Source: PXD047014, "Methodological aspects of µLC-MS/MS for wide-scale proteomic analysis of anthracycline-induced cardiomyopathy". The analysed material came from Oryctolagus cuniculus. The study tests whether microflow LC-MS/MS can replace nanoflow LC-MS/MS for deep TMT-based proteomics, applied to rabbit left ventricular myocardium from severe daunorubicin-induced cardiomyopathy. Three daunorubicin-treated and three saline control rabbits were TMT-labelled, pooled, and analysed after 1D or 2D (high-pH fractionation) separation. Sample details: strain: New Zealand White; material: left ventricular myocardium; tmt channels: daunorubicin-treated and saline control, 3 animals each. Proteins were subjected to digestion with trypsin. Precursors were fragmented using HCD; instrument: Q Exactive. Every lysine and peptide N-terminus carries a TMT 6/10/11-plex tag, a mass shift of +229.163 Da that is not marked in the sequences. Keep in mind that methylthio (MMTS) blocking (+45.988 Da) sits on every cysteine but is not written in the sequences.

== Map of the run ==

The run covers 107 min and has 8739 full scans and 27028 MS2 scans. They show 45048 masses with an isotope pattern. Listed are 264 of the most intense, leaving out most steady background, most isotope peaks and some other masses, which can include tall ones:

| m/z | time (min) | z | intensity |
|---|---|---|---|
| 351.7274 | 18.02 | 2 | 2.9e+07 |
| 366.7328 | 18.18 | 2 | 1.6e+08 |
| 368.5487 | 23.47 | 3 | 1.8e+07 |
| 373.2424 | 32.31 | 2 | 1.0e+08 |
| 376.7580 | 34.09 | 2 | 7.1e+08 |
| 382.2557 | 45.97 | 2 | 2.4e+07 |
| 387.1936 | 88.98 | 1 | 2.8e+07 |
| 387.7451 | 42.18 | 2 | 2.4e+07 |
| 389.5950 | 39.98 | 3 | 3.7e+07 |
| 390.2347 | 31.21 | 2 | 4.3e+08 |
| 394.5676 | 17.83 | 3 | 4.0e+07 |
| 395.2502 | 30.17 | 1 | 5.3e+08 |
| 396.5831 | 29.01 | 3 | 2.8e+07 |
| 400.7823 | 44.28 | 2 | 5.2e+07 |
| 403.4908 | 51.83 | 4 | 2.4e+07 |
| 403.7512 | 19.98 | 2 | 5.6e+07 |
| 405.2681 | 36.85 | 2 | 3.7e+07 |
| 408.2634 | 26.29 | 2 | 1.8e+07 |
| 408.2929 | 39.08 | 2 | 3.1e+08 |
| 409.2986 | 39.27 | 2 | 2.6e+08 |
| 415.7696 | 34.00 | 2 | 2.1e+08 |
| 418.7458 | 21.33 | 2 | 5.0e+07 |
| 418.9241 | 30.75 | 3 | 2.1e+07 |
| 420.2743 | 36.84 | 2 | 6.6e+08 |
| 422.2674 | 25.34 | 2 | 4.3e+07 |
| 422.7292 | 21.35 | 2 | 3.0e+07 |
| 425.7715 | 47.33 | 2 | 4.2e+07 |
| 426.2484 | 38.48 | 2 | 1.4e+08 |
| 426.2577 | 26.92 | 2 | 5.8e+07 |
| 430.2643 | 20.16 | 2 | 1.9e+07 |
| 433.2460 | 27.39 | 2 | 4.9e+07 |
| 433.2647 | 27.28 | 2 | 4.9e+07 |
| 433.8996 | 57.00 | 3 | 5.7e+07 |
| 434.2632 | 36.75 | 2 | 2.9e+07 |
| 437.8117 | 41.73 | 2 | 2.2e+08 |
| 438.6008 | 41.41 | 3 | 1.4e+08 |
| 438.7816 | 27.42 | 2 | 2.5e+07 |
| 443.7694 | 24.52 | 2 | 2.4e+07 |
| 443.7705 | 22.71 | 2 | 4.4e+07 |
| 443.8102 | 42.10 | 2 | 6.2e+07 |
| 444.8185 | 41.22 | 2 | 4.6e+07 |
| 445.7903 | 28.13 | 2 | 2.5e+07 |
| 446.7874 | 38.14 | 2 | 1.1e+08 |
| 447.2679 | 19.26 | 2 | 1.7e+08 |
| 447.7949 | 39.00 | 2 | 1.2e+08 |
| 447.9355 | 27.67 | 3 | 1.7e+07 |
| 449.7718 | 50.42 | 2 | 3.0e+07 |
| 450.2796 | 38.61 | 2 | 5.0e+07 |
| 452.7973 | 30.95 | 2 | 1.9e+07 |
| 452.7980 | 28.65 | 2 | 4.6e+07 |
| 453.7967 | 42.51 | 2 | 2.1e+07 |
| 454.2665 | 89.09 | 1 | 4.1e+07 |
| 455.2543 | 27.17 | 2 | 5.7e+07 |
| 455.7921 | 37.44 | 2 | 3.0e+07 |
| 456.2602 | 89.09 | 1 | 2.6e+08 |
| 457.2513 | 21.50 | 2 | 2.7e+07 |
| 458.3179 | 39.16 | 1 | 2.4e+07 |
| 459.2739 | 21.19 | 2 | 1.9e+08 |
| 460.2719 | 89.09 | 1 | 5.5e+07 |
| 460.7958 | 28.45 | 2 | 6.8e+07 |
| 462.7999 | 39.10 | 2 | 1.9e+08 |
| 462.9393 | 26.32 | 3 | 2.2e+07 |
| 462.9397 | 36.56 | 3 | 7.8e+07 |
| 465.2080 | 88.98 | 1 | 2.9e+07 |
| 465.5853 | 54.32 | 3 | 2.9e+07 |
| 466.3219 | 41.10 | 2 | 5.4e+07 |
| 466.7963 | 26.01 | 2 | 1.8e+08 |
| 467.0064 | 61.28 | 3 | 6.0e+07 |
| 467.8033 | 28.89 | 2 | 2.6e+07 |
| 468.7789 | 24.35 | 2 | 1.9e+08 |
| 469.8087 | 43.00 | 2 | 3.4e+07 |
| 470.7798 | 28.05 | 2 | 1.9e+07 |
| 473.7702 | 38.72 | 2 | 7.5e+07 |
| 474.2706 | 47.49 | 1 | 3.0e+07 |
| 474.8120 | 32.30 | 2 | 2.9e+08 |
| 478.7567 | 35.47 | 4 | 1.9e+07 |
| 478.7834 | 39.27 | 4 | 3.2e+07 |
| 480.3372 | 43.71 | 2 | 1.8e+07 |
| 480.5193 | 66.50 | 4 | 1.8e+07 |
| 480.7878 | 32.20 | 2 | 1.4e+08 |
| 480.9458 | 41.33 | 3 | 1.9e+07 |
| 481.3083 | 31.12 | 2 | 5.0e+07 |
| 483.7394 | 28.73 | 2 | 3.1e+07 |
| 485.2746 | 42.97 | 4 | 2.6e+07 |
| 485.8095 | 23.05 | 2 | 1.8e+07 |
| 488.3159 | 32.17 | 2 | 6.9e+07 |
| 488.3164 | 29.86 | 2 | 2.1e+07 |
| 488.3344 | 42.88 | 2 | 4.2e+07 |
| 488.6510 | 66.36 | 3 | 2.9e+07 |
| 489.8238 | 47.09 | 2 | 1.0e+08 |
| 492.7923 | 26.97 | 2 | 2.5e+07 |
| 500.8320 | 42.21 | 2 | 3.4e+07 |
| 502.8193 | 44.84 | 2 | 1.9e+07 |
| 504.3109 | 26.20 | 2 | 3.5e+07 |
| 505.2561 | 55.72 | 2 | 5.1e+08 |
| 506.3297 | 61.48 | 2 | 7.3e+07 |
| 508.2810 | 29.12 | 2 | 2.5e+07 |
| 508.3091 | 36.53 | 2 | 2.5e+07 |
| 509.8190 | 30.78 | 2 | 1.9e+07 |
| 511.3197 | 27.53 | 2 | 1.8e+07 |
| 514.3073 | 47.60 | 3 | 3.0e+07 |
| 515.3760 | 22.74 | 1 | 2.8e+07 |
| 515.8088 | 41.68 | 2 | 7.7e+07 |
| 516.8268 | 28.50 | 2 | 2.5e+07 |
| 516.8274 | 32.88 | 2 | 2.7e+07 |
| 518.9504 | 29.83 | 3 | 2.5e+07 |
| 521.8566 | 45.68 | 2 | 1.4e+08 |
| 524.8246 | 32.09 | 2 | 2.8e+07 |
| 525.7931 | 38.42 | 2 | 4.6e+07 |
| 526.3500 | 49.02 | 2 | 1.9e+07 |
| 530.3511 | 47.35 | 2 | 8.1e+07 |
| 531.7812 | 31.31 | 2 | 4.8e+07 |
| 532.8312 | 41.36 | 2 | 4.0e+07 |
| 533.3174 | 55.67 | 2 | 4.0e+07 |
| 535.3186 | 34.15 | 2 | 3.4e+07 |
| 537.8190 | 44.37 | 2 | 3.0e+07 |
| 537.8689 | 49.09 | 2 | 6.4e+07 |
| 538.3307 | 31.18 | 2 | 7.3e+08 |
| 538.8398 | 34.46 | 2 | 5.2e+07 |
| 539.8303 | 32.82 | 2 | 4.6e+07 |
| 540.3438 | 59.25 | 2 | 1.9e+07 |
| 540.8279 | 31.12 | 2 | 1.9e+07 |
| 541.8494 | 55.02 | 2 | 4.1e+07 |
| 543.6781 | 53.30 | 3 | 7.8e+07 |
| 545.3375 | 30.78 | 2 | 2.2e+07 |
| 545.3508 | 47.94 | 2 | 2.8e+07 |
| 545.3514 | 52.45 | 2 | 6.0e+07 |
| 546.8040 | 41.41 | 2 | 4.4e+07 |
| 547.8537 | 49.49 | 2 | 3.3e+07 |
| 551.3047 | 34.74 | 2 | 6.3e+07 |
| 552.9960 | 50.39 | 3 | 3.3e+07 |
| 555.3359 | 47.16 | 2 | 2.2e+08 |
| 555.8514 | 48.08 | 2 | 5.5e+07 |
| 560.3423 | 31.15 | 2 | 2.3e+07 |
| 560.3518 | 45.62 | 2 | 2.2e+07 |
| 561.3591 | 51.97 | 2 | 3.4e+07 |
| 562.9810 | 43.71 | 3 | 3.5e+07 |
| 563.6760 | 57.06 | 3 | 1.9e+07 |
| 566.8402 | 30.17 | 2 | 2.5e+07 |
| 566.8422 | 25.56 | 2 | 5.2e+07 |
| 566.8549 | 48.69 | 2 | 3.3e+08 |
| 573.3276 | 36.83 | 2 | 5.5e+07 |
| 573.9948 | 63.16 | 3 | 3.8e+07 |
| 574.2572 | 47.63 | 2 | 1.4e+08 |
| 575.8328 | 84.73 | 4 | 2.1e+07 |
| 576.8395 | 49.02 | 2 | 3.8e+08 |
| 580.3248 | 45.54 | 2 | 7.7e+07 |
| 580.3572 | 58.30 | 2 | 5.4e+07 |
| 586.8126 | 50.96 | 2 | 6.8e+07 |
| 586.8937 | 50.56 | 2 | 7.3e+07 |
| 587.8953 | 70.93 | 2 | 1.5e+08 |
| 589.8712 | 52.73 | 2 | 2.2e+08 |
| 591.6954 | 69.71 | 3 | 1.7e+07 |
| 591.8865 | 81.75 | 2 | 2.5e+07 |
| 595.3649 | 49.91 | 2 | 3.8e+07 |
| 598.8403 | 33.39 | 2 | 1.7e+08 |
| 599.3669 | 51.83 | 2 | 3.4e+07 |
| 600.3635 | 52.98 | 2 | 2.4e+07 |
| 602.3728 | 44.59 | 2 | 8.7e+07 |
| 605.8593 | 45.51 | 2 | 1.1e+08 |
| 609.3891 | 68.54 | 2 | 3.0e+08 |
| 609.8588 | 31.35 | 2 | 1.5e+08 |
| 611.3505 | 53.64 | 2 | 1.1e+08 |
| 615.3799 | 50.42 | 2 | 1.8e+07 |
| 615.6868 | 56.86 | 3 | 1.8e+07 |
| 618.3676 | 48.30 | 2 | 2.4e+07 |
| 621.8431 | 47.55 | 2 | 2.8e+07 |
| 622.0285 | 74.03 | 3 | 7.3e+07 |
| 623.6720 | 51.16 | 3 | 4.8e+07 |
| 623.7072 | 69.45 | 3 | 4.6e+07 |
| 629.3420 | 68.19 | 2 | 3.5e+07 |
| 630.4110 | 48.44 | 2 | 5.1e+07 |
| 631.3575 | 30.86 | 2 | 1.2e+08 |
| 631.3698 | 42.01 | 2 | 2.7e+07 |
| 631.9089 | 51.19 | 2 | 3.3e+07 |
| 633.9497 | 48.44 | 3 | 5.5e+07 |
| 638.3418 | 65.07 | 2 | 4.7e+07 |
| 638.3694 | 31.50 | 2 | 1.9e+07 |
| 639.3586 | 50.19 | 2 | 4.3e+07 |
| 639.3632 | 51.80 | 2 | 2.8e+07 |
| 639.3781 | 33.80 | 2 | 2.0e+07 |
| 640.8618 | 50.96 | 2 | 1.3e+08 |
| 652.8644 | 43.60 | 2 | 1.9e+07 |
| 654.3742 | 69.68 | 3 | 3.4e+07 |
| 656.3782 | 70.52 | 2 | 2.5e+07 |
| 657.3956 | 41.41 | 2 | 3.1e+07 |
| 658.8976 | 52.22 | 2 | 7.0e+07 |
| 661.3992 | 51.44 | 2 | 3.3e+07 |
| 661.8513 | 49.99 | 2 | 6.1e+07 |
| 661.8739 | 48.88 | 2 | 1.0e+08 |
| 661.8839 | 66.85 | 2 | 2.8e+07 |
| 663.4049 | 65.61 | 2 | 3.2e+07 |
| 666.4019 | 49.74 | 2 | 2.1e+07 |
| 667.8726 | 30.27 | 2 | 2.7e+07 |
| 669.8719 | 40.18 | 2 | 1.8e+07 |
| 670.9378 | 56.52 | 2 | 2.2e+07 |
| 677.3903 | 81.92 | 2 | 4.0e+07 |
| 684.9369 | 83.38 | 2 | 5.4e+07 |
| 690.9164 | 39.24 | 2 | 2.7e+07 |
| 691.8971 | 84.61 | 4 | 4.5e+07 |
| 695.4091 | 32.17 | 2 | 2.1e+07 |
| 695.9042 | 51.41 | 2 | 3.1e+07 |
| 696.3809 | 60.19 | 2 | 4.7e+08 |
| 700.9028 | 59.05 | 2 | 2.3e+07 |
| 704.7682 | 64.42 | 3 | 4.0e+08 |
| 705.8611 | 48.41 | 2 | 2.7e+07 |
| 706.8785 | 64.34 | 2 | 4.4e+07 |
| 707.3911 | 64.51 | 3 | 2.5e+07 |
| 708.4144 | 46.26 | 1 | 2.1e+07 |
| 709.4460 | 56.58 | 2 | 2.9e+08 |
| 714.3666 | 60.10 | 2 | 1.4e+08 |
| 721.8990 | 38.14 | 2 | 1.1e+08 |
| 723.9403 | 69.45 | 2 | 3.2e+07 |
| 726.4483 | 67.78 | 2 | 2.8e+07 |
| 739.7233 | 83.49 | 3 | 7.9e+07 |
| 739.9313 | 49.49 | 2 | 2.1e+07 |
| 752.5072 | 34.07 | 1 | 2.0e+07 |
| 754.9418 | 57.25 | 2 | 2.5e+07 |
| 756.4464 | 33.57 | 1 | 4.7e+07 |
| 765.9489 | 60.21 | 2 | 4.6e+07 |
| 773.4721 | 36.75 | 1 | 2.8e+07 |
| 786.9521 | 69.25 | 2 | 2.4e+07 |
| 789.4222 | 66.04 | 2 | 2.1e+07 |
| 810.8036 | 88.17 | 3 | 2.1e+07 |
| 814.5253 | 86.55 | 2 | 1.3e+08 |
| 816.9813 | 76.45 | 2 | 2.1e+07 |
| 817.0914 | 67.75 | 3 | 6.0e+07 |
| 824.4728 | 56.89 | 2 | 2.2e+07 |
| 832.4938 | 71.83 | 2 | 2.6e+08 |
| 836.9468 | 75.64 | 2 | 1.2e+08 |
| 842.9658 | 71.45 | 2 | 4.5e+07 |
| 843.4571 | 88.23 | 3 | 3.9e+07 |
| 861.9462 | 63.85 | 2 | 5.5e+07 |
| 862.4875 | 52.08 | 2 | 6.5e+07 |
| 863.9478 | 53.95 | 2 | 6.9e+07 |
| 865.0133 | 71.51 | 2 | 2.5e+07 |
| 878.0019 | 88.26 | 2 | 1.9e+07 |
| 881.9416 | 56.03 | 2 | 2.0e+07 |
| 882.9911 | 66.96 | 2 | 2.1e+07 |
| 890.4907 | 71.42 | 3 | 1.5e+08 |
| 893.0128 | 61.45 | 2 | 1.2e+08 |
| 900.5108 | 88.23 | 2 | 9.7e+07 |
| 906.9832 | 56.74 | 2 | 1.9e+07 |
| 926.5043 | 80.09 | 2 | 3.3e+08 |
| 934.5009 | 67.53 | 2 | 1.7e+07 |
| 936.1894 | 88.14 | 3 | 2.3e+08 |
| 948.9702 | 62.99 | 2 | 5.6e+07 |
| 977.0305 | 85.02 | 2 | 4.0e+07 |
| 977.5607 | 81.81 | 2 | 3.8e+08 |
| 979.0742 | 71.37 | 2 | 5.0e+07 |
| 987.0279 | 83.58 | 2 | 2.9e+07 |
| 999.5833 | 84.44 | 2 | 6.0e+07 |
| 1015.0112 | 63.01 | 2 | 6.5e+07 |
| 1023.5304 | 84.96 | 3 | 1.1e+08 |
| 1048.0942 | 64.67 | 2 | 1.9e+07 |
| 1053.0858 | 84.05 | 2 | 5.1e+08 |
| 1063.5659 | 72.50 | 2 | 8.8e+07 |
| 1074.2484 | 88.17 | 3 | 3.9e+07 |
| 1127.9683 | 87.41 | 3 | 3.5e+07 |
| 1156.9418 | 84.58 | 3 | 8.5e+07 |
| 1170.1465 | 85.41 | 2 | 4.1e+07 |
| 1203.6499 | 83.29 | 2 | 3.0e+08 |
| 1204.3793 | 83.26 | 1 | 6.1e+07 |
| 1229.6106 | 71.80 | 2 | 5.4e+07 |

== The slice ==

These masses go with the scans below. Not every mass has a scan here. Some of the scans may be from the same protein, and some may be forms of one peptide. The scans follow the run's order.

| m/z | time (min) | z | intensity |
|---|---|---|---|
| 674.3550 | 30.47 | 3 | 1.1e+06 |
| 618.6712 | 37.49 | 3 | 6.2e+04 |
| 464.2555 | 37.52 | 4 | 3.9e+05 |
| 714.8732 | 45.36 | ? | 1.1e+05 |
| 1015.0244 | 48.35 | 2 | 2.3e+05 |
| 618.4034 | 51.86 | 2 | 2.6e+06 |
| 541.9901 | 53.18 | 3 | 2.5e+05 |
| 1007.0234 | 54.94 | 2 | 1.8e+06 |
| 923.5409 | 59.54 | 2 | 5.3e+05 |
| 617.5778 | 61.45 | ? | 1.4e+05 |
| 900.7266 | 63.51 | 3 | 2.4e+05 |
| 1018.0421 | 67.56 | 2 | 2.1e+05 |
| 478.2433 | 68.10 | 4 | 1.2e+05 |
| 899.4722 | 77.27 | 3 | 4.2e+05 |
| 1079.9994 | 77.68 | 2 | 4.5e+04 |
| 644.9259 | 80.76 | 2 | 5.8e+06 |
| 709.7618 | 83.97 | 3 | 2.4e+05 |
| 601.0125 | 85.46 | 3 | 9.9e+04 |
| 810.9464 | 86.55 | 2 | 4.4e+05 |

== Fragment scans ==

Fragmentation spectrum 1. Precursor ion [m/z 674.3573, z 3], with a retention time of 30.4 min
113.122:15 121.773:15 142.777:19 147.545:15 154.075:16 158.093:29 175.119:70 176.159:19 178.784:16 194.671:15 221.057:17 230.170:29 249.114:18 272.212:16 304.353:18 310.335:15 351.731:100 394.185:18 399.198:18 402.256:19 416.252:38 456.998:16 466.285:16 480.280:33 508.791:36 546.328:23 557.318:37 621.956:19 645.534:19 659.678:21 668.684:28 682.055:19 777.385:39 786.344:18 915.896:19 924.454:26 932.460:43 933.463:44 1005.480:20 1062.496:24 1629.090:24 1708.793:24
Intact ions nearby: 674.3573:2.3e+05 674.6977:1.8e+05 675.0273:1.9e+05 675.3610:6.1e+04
Best candidate: KDEQGPMGGTGSTAAR, 0.90
Annotation: 175.119 = y1; 777.385 = y9; 1005.480 = y11; 1062.496 = y12; 351.731 = b2++; 416.252 = b3++; 480.280 = b4++; 508.791 = b5++; 557.318 = b6++; 158.093 = y1-NH3; 668.684 = precursor-NH3+++; 230.170 = cleaved tag

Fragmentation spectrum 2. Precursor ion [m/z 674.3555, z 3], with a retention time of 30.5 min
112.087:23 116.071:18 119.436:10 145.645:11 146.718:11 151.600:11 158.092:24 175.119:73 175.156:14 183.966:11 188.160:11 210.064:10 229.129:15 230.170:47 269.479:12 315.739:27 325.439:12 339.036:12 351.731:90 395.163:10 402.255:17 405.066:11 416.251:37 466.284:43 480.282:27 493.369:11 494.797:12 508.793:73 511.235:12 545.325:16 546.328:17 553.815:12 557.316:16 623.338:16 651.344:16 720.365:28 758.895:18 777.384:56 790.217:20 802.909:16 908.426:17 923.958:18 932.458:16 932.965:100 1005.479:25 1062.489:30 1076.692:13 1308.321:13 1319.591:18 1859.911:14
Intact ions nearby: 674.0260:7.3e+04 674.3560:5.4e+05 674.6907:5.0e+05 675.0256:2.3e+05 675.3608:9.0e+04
Same precursor as scan 1 and at about the same time. Recurring here: scan 1's b3++, b4++, b5++, b6++, y1, y9, y11 and y12.
Best candidate: KDEQGPMGGTGSTAAR, 0.99
Annotation: 175.119 = y1; 720.365 = y8; 777.384 = y9; 908.426 = y10; 1005.479 = y11; 1062.489 = y12; 1319.591 = y14; 351.731 = b2++; 416.251 = b3++; 480.282 = b4++; 508.793 = b5++; 557.316 = b6++; 651.344 = b8++; 758.895 = b11++; 158.092 = y1-NH3; 229.129 = y2-NH3; 112.087 = R-NH3 immonium; 230.170 = cleaved tag

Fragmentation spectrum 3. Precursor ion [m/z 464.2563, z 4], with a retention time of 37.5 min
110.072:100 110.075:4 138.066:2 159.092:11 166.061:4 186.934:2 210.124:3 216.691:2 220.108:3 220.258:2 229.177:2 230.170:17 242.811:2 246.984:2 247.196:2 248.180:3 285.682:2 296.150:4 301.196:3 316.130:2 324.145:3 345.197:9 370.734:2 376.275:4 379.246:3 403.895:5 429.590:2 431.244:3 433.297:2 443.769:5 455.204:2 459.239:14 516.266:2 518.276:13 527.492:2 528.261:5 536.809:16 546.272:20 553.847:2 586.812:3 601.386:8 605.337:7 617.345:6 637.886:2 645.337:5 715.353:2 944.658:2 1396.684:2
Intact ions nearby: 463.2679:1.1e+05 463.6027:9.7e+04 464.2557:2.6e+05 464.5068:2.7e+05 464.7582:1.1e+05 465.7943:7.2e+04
Best candidate: DNSVHWERPQK, 0.99
Annotation: 376.275 = y1; 601.386 = y3; 301.196 = y3++; 379.246 = y4++; 443.769 = y5++; 536.809 = y6++; 605.337 = y7++; 403.895 = y7+++; 345.197 = b1; 459.239 = b2; 546.272 = b3; 645.337 = b4; 370.734 = y4-NH3++; 528.261 = b3-H2O; 431.244 = a2; 518.276 = a3; 617.345 = a4; 296.150 = int(HW-CO); 316.130 = int(WE); 324.145 = int(HW); 110.072 = H immonium; 159.092 = W immonium; 230.170 = cleaved tag

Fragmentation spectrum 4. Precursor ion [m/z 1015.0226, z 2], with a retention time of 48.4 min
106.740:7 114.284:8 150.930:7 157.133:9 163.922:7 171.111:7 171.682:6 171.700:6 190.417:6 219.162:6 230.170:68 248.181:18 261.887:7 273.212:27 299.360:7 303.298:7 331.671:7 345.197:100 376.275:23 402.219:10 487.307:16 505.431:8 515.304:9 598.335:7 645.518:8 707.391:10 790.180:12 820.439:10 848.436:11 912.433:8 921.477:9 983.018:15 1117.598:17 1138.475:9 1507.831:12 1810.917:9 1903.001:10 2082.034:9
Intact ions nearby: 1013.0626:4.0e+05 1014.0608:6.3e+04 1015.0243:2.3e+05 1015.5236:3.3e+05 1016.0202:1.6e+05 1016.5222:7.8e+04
Best candidate: N[Deamidated]GIM[Oxidation]YSPVSNTNEK, 0.75
Annotation: 376.275 = y1; 921.477 = y6; 1117.598 = y8; 345.197 = b1; 402.219 = b2; 515.304 = b3; 912.433 = b6; 598.335 = b4-CH4SO; 848.436 = b6-CH4SO; 487.307 = a3; 983.018 = precursor-CH4SO++; 230.170 = cleaved tag

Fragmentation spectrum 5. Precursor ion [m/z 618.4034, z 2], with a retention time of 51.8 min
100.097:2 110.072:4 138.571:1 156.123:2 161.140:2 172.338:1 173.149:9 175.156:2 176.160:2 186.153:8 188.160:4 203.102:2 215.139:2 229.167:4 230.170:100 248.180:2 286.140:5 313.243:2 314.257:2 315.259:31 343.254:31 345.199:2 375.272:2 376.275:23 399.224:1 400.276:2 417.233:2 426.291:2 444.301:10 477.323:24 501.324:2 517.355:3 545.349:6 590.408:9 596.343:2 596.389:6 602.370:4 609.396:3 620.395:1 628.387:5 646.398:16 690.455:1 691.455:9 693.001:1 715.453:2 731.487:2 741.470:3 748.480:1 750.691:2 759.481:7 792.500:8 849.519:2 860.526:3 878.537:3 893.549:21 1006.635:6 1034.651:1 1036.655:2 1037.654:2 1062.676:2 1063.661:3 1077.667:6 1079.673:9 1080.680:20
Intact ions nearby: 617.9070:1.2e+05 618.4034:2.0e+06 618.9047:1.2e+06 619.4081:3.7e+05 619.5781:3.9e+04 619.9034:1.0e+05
Best candidate: ITTTITK, 0.98
Annotation: 376.275 = y1; 477.323 = y2; 590.408 = y3; 691.455 = y4; 792.500 = y5; 893.549 = y6; 343.254 = b1; 444.301 = b2; 545.349 = b3; 646.398 = b4; 759.481 = b5; 860.526 = b6; 426.291 = b2-H2O; 628.387 = b4-H2O; 741.470 = b5-H2O; 315.259 = a1; 517.355 = a3; 731.487 = a5; 609.396 = precursor-H2O++; 203.102 = int(TT); 215.139 = int(TI); 417.233 = int(TTTI); 230.170 = cleaved tag

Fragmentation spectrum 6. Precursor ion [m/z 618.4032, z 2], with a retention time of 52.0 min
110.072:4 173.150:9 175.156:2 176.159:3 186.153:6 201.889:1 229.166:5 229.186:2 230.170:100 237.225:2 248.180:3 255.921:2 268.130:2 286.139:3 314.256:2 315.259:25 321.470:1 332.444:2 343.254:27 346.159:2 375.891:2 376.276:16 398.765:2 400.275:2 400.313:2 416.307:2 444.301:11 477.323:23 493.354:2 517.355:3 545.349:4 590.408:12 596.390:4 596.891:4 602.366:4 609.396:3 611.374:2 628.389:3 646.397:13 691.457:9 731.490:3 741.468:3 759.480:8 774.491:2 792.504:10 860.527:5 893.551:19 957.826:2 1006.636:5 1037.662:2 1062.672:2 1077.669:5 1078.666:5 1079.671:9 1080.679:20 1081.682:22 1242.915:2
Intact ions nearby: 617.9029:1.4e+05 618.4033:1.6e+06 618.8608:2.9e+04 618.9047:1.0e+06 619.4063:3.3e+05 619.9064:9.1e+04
The same precursor as scan 5 and at about the same time. Shared peaks include that scan's b5, b6, y1, y2, y3, y4, y5 and y6.
Best candidate: ITTTITK, 0.99
Annotation: 376.276 = y1; 477.323 = y2; 590.408 = y3; 691.457 = y4; 792.504 = y5; 893.551 = y6; 343.254 = b1; 444.301 = b2; 545.349 = b3; 646.397 = b4; 759.480 = b5; 860.527 = b6; 774.491 = y5-H2O; 628.389 = b4-H2O; 741.468 = b5-H2O; 315.259 = a1; 416.307 = a2; 517.355 = a3; 731.490 = a5; 609.396 = precursor-H2O++; 230.170 = cleaved tag

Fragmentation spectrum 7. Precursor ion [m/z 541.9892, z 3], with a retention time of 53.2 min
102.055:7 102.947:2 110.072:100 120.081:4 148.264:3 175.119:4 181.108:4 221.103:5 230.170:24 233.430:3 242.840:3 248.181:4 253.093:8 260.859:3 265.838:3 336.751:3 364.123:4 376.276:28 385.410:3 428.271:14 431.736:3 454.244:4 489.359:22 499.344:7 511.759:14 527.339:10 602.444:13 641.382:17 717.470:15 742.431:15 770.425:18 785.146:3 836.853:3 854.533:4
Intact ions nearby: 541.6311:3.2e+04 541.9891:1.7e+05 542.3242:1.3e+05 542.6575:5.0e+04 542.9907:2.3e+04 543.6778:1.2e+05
Best candidate: PTVNEHDLLK, 0.99
Annotation: 376.276 = y1; 489.359 = y2; 602.444 = y3; 717.470 = y4; 854.533 = y5; 428.271 = b2; 527.339 = b3; 641.382 = b4; 770.425 = b5; 454.244 = b6++; 511.759 = b7++; 499.344 = a3; 742.431 = a5; 253.093 = int(HD); 102.055 = E immonium; 110.072 = H immonium; 230.170 = cleaved tag

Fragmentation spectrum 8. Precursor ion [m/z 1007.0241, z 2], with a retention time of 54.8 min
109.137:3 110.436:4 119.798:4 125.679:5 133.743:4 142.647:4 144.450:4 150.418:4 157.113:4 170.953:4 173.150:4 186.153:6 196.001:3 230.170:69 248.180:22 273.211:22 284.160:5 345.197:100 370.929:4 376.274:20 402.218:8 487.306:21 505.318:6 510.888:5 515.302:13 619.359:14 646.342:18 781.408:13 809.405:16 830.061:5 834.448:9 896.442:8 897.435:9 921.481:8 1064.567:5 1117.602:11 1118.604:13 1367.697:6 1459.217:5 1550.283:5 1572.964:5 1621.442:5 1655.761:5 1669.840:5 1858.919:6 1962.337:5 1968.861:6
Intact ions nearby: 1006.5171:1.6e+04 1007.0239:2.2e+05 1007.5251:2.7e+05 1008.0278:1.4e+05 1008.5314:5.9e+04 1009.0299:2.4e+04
Best candidate: N[Deamidated]GIMYSPVSNTNEK, 0.99
Annotation: 376.274 = y1; 505.318 = y2; 619.359 = y3; 834.448 = y5; 921.481 = y6; 1117.602 = y8; 1367.697 = y10; 345.197 = b1; 402.218 = b2; 515.302 = b3; 646.342 = b4; 809.405 = b5; 896.442 = b6; 487.306 = a3; 781.408 = a5; 284.160 = int(SPV); 230.170 = cleaved tag; 1118.604 = y8 isotope

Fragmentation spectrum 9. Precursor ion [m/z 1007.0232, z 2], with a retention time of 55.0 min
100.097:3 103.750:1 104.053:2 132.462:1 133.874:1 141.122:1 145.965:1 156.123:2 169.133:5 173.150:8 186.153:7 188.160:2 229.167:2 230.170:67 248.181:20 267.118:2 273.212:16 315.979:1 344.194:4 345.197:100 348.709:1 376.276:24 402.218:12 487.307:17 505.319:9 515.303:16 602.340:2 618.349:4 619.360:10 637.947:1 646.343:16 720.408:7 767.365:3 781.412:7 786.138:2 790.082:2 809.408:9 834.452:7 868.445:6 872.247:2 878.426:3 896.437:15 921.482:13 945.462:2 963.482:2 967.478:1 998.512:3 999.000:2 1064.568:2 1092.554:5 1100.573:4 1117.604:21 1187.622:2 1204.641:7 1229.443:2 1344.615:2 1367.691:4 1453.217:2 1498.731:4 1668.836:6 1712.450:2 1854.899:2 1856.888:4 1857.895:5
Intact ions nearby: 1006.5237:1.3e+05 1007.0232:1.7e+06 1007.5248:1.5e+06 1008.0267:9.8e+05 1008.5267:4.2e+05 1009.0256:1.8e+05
The same precursor as scan 8 and at about the same time. The peaks in common include that scan's b6, y1, y2, y3, y5, y6, y8 and y10.
Best candidate: N[Deamidated]GIMYSPVSNTNEK, 0.99
Annotation: 376.276 = y1; 505.319 = y2; 619.360 = y3; 720.408 = y4; 834.452 = y5; 921.482 = y6; 1117.604 = y8; 1204.641 = y9; 1367.691 = y10; 1498.731 = y11; 1668.836 = y13; 345.197 = b1; 402.218 = b2; 515.303 = b3; 646.343 = b4; 809.408 = b5; 896.437 = b6; 1092.554 = b8; 602.340 = y3-NH3; 1100.573 = y8-NH3; 878.426 = b6-H2O; 487.307 = a3; 618.349 = a4; 781.412 = a5; 868.445 = a6; 1064.568 = a8; 998.512 = precursor-NH3++; 104.053 = M immonium; 230.170 = cleaved tag

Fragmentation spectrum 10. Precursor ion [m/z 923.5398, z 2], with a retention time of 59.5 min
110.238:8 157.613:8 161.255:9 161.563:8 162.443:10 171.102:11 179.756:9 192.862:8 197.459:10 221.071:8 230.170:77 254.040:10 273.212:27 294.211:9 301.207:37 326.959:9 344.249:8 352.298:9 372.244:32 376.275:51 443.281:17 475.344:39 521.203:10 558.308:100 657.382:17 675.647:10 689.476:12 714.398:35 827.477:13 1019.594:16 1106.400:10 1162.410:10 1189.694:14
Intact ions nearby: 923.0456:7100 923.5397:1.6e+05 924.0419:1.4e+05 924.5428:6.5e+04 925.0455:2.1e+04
Best candidate: AAADVGINSETIVK, 0.99
Annotation: 376.275 = y1; 475.344 = y2; 689.476 = y4; 1019.594 = y7; 1189.694 = y9; 301.207 = b1; 372.244 = b2; 443.281 = b3; 558.308 = b4; 657.382 = b5; 714.398 = b6; 827.477 = b7; 273.212 = a1; 344.249 = a2; 230.170 = cleaved tag

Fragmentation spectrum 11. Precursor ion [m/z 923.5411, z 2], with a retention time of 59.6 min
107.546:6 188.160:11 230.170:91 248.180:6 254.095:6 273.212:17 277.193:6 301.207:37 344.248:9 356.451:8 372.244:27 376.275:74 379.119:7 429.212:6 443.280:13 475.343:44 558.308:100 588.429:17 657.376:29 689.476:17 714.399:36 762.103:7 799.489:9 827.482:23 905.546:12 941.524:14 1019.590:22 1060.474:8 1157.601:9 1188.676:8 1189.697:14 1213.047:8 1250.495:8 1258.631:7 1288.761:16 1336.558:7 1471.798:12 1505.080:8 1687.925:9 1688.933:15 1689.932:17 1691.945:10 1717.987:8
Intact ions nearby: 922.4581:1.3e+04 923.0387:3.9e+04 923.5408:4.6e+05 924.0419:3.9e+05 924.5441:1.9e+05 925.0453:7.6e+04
The same precursor as scan 10 and at about the same time. Recurring here: scan 10's b5, b6, b7, y1, y2, y4, y7 and y9.
Best candidate: AAADVGINSETIVK, 0.99
Annotation: 376.275 = y1; 475.343 = y2; 588.429 = y3; 689.476 = y4; 905.546 = y6; 1019.590 = y7; 1189.697 = y9; 1288.761 = y10; 301.207 = b1; 372.244 = b2; 443.280 = b3; 558.308 = b4; 657.376 = b5; 714.399 = b6; 827.482 = b7; 941.524 = b8; 1157.601 = b10; 273.212 = a1; 344.248 = a2; 799.489 = a7; 230.170 = cleaved tag

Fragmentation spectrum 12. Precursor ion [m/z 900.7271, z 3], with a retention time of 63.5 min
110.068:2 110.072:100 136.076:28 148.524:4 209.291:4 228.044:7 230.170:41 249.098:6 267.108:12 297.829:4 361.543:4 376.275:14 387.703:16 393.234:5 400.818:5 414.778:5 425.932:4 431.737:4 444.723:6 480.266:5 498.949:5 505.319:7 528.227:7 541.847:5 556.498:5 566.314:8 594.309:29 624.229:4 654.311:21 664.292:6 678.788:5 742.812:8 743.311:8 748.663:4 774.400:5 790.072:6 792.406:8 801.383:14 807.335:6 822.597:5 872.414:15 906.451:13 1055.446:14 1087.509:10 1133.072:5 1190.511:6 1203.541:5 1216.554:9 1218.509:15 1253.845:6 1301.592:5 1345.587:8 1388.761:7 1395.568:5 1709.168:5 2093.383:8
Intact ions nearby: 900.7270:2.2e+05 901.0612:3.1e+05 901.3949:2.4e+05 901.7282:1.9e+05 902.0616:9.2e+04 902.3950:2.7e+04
Best candidate: YSNPTNCYHEESQAFCEK, 0.99
Annotation: 376.275 = y1; 505.319 = y2; 654.311 = y3; 801.383 = y4; 872.414 = y5; 1087.509 = y7; 1216.554 = y8; 1345.587 = y9; 393.234 = b1; 480.266 = b2; 594.309 = b3; 792.406 = b5; 906.451 = b6; 1055.446 = b7; 1218.509 = b8; 742.812 = b10++; 807.335 = b11++; 664.292 = y9-H2O++; 774.400 = b5-H2O; 566.314 = a3; 1190.511 = a8; 249.098 = int(HE-H2O); 267.108 = int(HE); 110.072 = H immonium; 136.076 = Y immonium; 230.170 = cleaved tag; 743.311 = b10++ isotope

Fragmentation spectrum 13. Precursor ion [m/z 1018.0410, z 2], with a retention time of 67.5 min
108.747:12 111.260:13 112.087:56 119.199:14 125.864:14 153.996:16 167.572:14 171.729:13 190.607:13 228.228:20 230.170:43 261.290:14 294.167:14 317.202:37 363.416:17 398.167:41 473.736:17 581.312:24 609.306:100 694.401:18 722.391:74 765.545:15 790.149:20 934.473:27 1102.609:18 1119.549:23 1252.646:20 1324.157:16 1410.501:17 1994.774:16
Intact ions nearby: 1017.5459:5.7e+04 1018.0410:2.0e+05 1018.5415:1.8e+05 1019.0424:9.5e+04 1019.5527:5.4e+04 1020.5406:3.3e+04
Best candidate: unknown

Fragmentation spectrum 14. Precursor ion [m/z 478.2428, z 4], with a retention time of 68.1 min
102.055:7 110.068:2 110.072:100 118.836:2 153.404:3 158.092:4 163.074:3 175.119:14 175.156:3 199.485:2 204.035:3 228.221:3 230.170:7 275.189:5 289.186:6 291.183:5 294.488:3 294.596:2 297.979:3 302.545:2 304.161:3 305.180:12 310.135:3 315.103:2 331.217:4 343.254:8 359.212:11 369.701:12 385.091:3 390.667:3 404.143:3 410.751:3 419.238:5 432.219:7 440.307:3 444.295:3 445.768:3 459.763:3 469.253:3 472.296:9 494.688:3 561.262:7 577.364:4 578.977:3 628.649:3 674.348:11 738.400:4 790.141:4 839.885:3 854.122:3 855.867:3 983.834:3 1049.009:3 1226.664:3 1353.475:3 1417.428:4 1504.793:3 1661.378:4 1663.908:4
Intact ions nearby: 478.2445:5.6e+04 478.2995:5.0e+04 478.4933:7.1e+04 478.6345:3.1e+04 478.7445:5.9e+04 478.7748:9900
Best candidate: ELHEVCHLLEQER, 0.99
Annotation: 175.119 = y1; 304.161 = y2; 432.219 = y3; 561.262 = y4; 674.348 = y5; 359.212 = b1; 472.296 = b2; 305.180 = b3++; 738.400 = b4; 369.701 = b4++; 419.238 = b5++; 158.092 = y1-NH3; 331.217 = a1; 102.055 = E immonium; 110.072 = H immonium; 230.170 = cleaved tag

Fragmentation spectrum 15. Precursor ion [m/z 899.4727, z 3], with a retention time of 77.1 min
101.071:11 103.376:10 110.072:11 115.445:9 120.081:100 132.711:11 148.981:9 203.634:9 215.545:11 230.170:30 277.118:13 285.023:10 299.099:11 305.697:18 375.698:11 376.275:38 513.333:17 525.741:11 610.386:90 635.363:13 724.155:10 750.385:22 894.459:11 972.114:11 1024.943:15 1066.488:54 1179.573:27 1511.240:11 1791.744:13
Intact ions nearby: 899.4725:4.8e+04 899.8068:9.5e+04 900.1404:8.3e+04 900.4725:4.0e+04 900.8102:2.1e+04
Best candidate: YLEDNSDLFFEQGVTVPHK, 0.90
Annotation: 376.275 = y1; 513.333 = y2; 610.386 = y3; 305.697 = y3++; 635.363 = b3; 750.385 = b4; 1066.488 = b7; 1179.573 = b8; 277.118 = int(FE); 101.071 = Q immonium; 110.072 = H immonium; 120.081 = F immonium; 230.170 = cleaved tag

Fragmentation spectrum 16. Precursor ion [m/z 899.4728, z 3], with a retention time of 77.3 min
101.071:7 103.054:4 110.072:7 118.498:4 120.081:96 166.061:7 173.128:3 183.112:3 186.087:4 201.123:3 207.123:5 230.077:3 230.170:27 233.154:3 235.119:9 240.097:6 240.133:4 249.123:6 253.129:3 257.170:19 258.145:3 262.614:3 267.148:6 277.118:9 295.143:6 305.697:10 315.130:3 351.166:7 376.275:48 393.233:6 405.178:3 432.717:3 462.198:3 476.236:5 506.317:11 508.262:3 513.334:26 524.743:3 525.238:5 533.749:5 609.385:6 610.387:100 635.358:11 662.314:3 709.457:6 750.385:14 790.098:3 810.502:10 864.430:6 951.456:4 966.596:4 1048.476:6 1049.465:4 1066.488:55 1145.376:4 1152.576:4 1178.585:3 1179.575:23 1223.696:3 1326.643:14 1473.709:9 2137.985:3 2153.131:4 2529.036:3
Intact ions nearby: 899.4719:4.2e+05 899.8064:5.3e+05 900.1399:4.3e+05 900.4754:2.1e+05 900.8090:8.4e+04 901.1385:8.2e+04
Same precursor as scan 15 and at about the same time. The peaks in common include that scan's b3, b4, b7, b8, y1, y2, y3 and y3++.
Best candidate: YLEDNSDLFFEQGVTVPHK, 0.99
Annotation: 376.275 = y1; 513.334 = y2; 257.170 = y2++; 610.387 = y3; 305.697 = y3++; 709.457 = y4; 810.502 = y5; 966.596 = y7; 1223.696 = y9; 393.233 = b1; 506.317 = b2; 635.358 = b3; 750.385 = b4; 864.430 = b5; 951.456 = b6; 1066.488 = b7; 1179.575 = b8; 1326.643 = b9; 1473.709 = b10; 1048.476 = b7-H2O; 1049.465 = b7-NH3; 173.128 = int(VT-CO); 183.112 = int(VT-H2O); 186.087 = int(QG); 201.123 = int(VT); 207.123 = int(PH-CO); 230.077 = int(DN); 235.119 = int(PH); 240.133 = int(GVT-H2O); 249.123 = int(FE-CO); 258.145 = int(GVT); 267.148 = int(FF-CO); 277.118 = int(FE); 295.143 = int(FF); 315.130 = int(EQG); 405.178 = int(FEQ); 462.198 = int(FEQG); 101.071 = Q immonium; 110.072 = H immonium; 120.081 = F immonium; 230.170 = cleaved tag

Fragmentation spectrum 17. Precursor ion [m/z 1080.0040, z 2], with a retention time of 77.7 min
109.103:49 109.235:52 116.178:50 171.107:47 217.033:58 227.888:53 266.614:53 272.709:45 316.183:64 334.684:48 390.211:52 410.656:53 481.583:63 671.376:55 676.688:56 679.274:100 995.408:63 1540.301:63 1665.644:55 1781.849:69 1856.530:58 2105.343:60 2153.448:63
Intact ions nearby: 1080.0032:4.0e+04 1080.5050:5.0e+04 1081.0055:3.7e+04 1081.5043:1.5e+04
Best candidate: CANDIFQAANPYWTNR, 0.60
Annotation: 390.211 = y3; 679.274 = b4

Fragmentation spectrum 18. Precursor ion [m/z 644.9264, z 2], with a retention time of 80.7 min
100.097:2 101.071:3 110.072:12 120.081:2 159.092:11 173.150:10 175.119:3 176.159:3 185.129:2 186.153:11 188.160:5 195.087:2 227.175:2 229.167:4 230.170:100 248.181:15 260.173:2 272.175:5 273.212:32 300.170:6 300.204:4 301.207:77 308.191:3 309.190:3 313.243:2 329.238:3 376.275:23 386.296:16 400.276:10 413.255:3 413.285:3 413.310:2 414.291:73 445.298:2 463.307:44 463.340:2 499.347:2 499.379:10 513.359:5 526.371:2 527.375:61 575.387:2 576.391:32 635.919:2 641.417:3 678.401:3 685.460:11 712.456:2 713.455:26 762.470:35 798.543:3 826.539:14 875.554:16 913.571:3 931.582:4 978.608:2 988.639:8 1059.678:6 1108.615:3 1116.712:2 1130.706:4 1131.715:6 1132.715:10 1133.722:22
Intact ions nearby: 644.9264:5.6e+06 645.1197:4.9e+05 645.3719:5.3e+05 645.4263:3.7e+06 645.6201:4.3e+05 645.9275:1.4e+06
Best candidate: ALLWLSK, 0.99
Annotation: 376.275 = y1; 463.307 = y2; 576.391 = y3; 762.470 = y4; 875.554 = y5; 988.639 = y6; 301.207 = b1; 414.291 = b2; 527.375 = b3; 713.455 = b4; 826.539 = b5; 913.571 = b6; 445.298 = y2-H2O; 273.212 = a1; 386.296 = a2; 499.379 = a3; 685.460 = a4; 798.543 = a5; 635.919 = precursor-H2O++; 227.175 = int(LL); 272.175 = int(LW-CO); 300.170 = int(LW); 413.255 = int(LLW); 159.092 = W immonium; 230.170 = cleaved tag

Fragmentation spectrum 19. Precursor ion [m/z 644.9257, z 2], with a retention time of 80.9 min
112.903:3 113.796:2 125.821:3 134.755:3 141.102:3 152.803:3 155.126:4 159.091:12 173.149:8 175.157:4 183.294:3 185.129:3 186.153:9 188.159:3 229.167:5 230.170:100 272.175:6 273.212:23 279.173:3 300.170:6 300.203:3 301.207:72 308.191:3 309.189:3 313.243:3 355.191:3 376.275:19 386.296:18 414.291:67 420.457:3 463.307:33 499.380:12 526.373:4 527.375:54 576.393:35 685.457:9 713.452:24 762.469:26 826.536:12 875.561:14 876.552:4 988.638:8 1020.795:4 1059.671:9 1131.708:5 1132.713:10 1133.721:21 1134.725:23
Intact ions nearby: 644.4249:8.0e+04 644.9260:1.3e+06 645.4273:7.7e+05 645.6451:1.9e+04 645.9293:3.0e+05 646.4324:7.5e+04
Same precursor as scan 18 and at about the same time. Shared peaks include that scan's b4, b5, y1, y2, y3, y4, y5 and y6.
Best candidate: ALLWLSK, 0.99
Annotation: 376.275 = y1; 463.307 = y2; 576.393 = y3; 762.469 = y4; 875.561 = y5; 988.638 = y6; 301.207 = b1; 414.291 = b2; 527.375 = b3; 713.452 = b4; 826.536 = b5; 273.212 = a1; 386.296 = a2; 499.380 = a3; 685.457 = a4; 272.175 = int(LW-CO); 300.170 = int(LW); 159.091 = W immonium; 230.170 = cleaved tag

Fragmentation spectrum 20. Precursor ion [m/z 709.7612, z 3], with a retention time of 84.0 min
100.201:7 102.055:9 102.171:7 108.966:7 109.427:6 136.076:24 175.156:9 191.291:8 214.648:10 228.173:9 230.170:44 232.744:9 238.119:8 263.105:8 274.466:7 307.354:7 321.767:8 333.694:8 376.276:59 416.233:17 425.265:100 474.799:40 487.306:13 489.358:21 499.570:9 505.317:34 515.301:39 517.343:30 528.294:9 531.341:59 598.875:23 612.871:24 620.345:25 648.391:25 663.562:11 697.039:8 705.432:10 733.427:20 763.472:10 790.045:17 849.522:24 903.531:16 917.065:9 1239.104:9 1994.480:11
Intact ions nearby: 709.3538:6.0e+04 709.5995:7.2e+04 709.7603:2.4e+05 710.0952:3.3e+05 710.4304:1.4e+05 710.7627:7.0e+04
Best candidate: KFDVLYAVLDEK, 0.99
Annotation: 376.276 = y1; 505.317 = y2; 620.345 = y3; 733.427 = y4; 903.531 = y6; 849.522 = b3; 425.265 = b3++; 474.799 = b4++; 531.341 = b5++; 612.871 = b6++; 648.391 = b7++; 487.306 = y2-H2O; 263.105 = int(FD); 102.055 = E immonium; 136.076 = Y immonium; 230.170 = cleaved tag

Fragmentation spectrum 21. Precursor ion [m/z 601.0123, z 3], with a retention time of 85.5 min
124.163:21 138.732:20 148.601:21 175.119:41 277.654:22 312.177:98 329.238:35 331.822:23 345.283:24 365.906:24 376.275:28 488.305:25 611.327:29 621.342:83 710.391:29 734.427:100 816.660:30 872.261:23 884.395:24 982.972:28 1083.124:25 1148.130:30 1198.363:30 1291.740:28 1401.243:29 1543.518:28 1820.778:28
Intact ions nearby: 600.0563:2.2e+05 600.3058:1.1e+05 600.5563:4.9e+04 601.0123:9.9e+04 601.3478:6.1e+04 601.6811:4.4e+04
Best candidate: VYELPFLVALDHR, 0.99
Annotation: 175.119 = y1; 312.177 = y2; 611.327 = y5; 710.391 = y6; 329.238 = b1; 621.342 = b3; 734.427 = b4

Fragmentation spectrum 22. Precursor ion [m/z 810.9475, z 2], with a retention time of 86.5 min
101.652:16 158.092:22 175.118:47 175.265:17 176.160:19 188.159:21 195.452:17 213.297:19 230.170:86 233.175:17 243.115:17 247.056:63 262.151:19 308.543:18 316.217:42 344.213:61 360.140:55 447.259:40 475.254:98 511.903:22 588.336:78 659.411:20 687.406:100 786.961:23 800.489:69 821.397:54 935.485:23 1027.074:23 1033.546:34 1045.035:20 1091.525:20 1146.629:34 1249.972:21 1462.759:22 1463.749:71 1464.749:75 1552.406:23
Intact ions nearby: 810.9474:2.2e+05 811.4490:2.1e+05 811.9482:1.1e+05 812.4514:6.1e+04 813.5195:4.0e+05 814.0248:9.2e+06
Best candidate: NMLVLPCLISSR, 0.99
Annotation: 175.118 = y1; 262.151 = y2; 821.397 = y7; 1033.546 = y9; 1146.629 = y10; 344.213 = b1; 475.254 = b2; 588.336 = b3; 687.406 = b4; 800.489 = b5; 158.092 = y1-NH3; 316.217 = a1; 447.259 = a2; 659.411 = a4; 247.056 = int(PC); 360.140 = int(LPC); 230.170 = cleaved tag

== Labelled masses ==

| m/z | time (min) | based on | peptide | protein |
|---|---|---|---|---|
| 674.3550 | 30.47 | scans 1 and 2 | KDEQGPMGGTGSTAAR | MLIP |
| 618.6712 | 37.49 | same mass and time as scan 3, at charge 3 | DNSVHWERPQK | A2M |
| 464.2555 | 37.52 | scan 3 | DNSVHWERPQK | A2M |
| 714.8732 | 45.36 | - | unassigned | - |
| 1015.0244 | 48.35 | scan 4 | N[Deamidated]GIM[Oxidation]YSPVSNTNEK (uncertain) | A2M, if the peptide is right |
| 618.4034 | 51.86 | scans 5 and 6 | ITTTITK | A2M |
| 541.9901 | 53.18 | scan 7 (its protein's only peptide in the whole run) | PTVNEHDLLK | VPS4B (rests on one peptide) |
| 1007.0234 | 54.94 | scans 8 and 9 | N[Deamidated]GIMYSPVSNTNEK | A2M |
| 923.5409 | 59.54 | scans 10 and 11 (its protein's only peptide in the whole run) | AAADVGINSETIVK | MTHFD2 (rests on one peptide) |
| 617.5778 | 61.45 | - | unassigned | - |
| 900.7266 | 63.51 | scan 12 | YSNPTNCYHEESQAFCEK | A2M |
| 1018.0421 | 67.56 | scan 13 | unassigned | - |
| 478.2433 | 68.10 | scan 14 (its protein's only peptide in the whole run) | ELHEVCHLLEQER | RABEP1 (rests on one peptide) |
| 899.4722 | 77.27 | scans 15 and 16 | YLEDNSDLFFEQGVTVPHK | MLIP |
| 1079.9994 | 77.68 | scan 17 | CANDIFQAANPYWTNR (uncertain) | TRIM63, if the peptide is right |
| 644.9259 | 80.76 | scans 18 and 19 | ALLWLSK | A2M |
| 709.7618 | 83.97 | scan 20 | KFDVLYAVLDEK | TRIM63 |
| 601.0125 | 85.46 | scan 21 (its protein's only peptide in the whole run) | VYELPFLVALDHR | DAGLB (rests on one peptide) |
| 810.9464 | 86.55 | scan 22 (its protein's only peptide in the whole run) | NMLVLPCLISSR | SELENBP1 (rests on one peptide) |

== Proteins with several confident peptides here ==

- Scans 1, 2, 15 and 16: 2 peptides of Muscular LMNA interacting protein (MLIP, A0A5F9CLU7). These scans cover residues 156-171 and 890-908 of its 989 residues.
- Scans 3, 5, 6, 8, 9, 12, 18 and 19: 5 peptides of Alpha-2-macroglobulin (A2M, G1SQ70). These scans cover residues 272-289, 343-349, 652-665, 1064-1070 and 1176-1186 of its 1467 residues. Scan 4 may belong here too.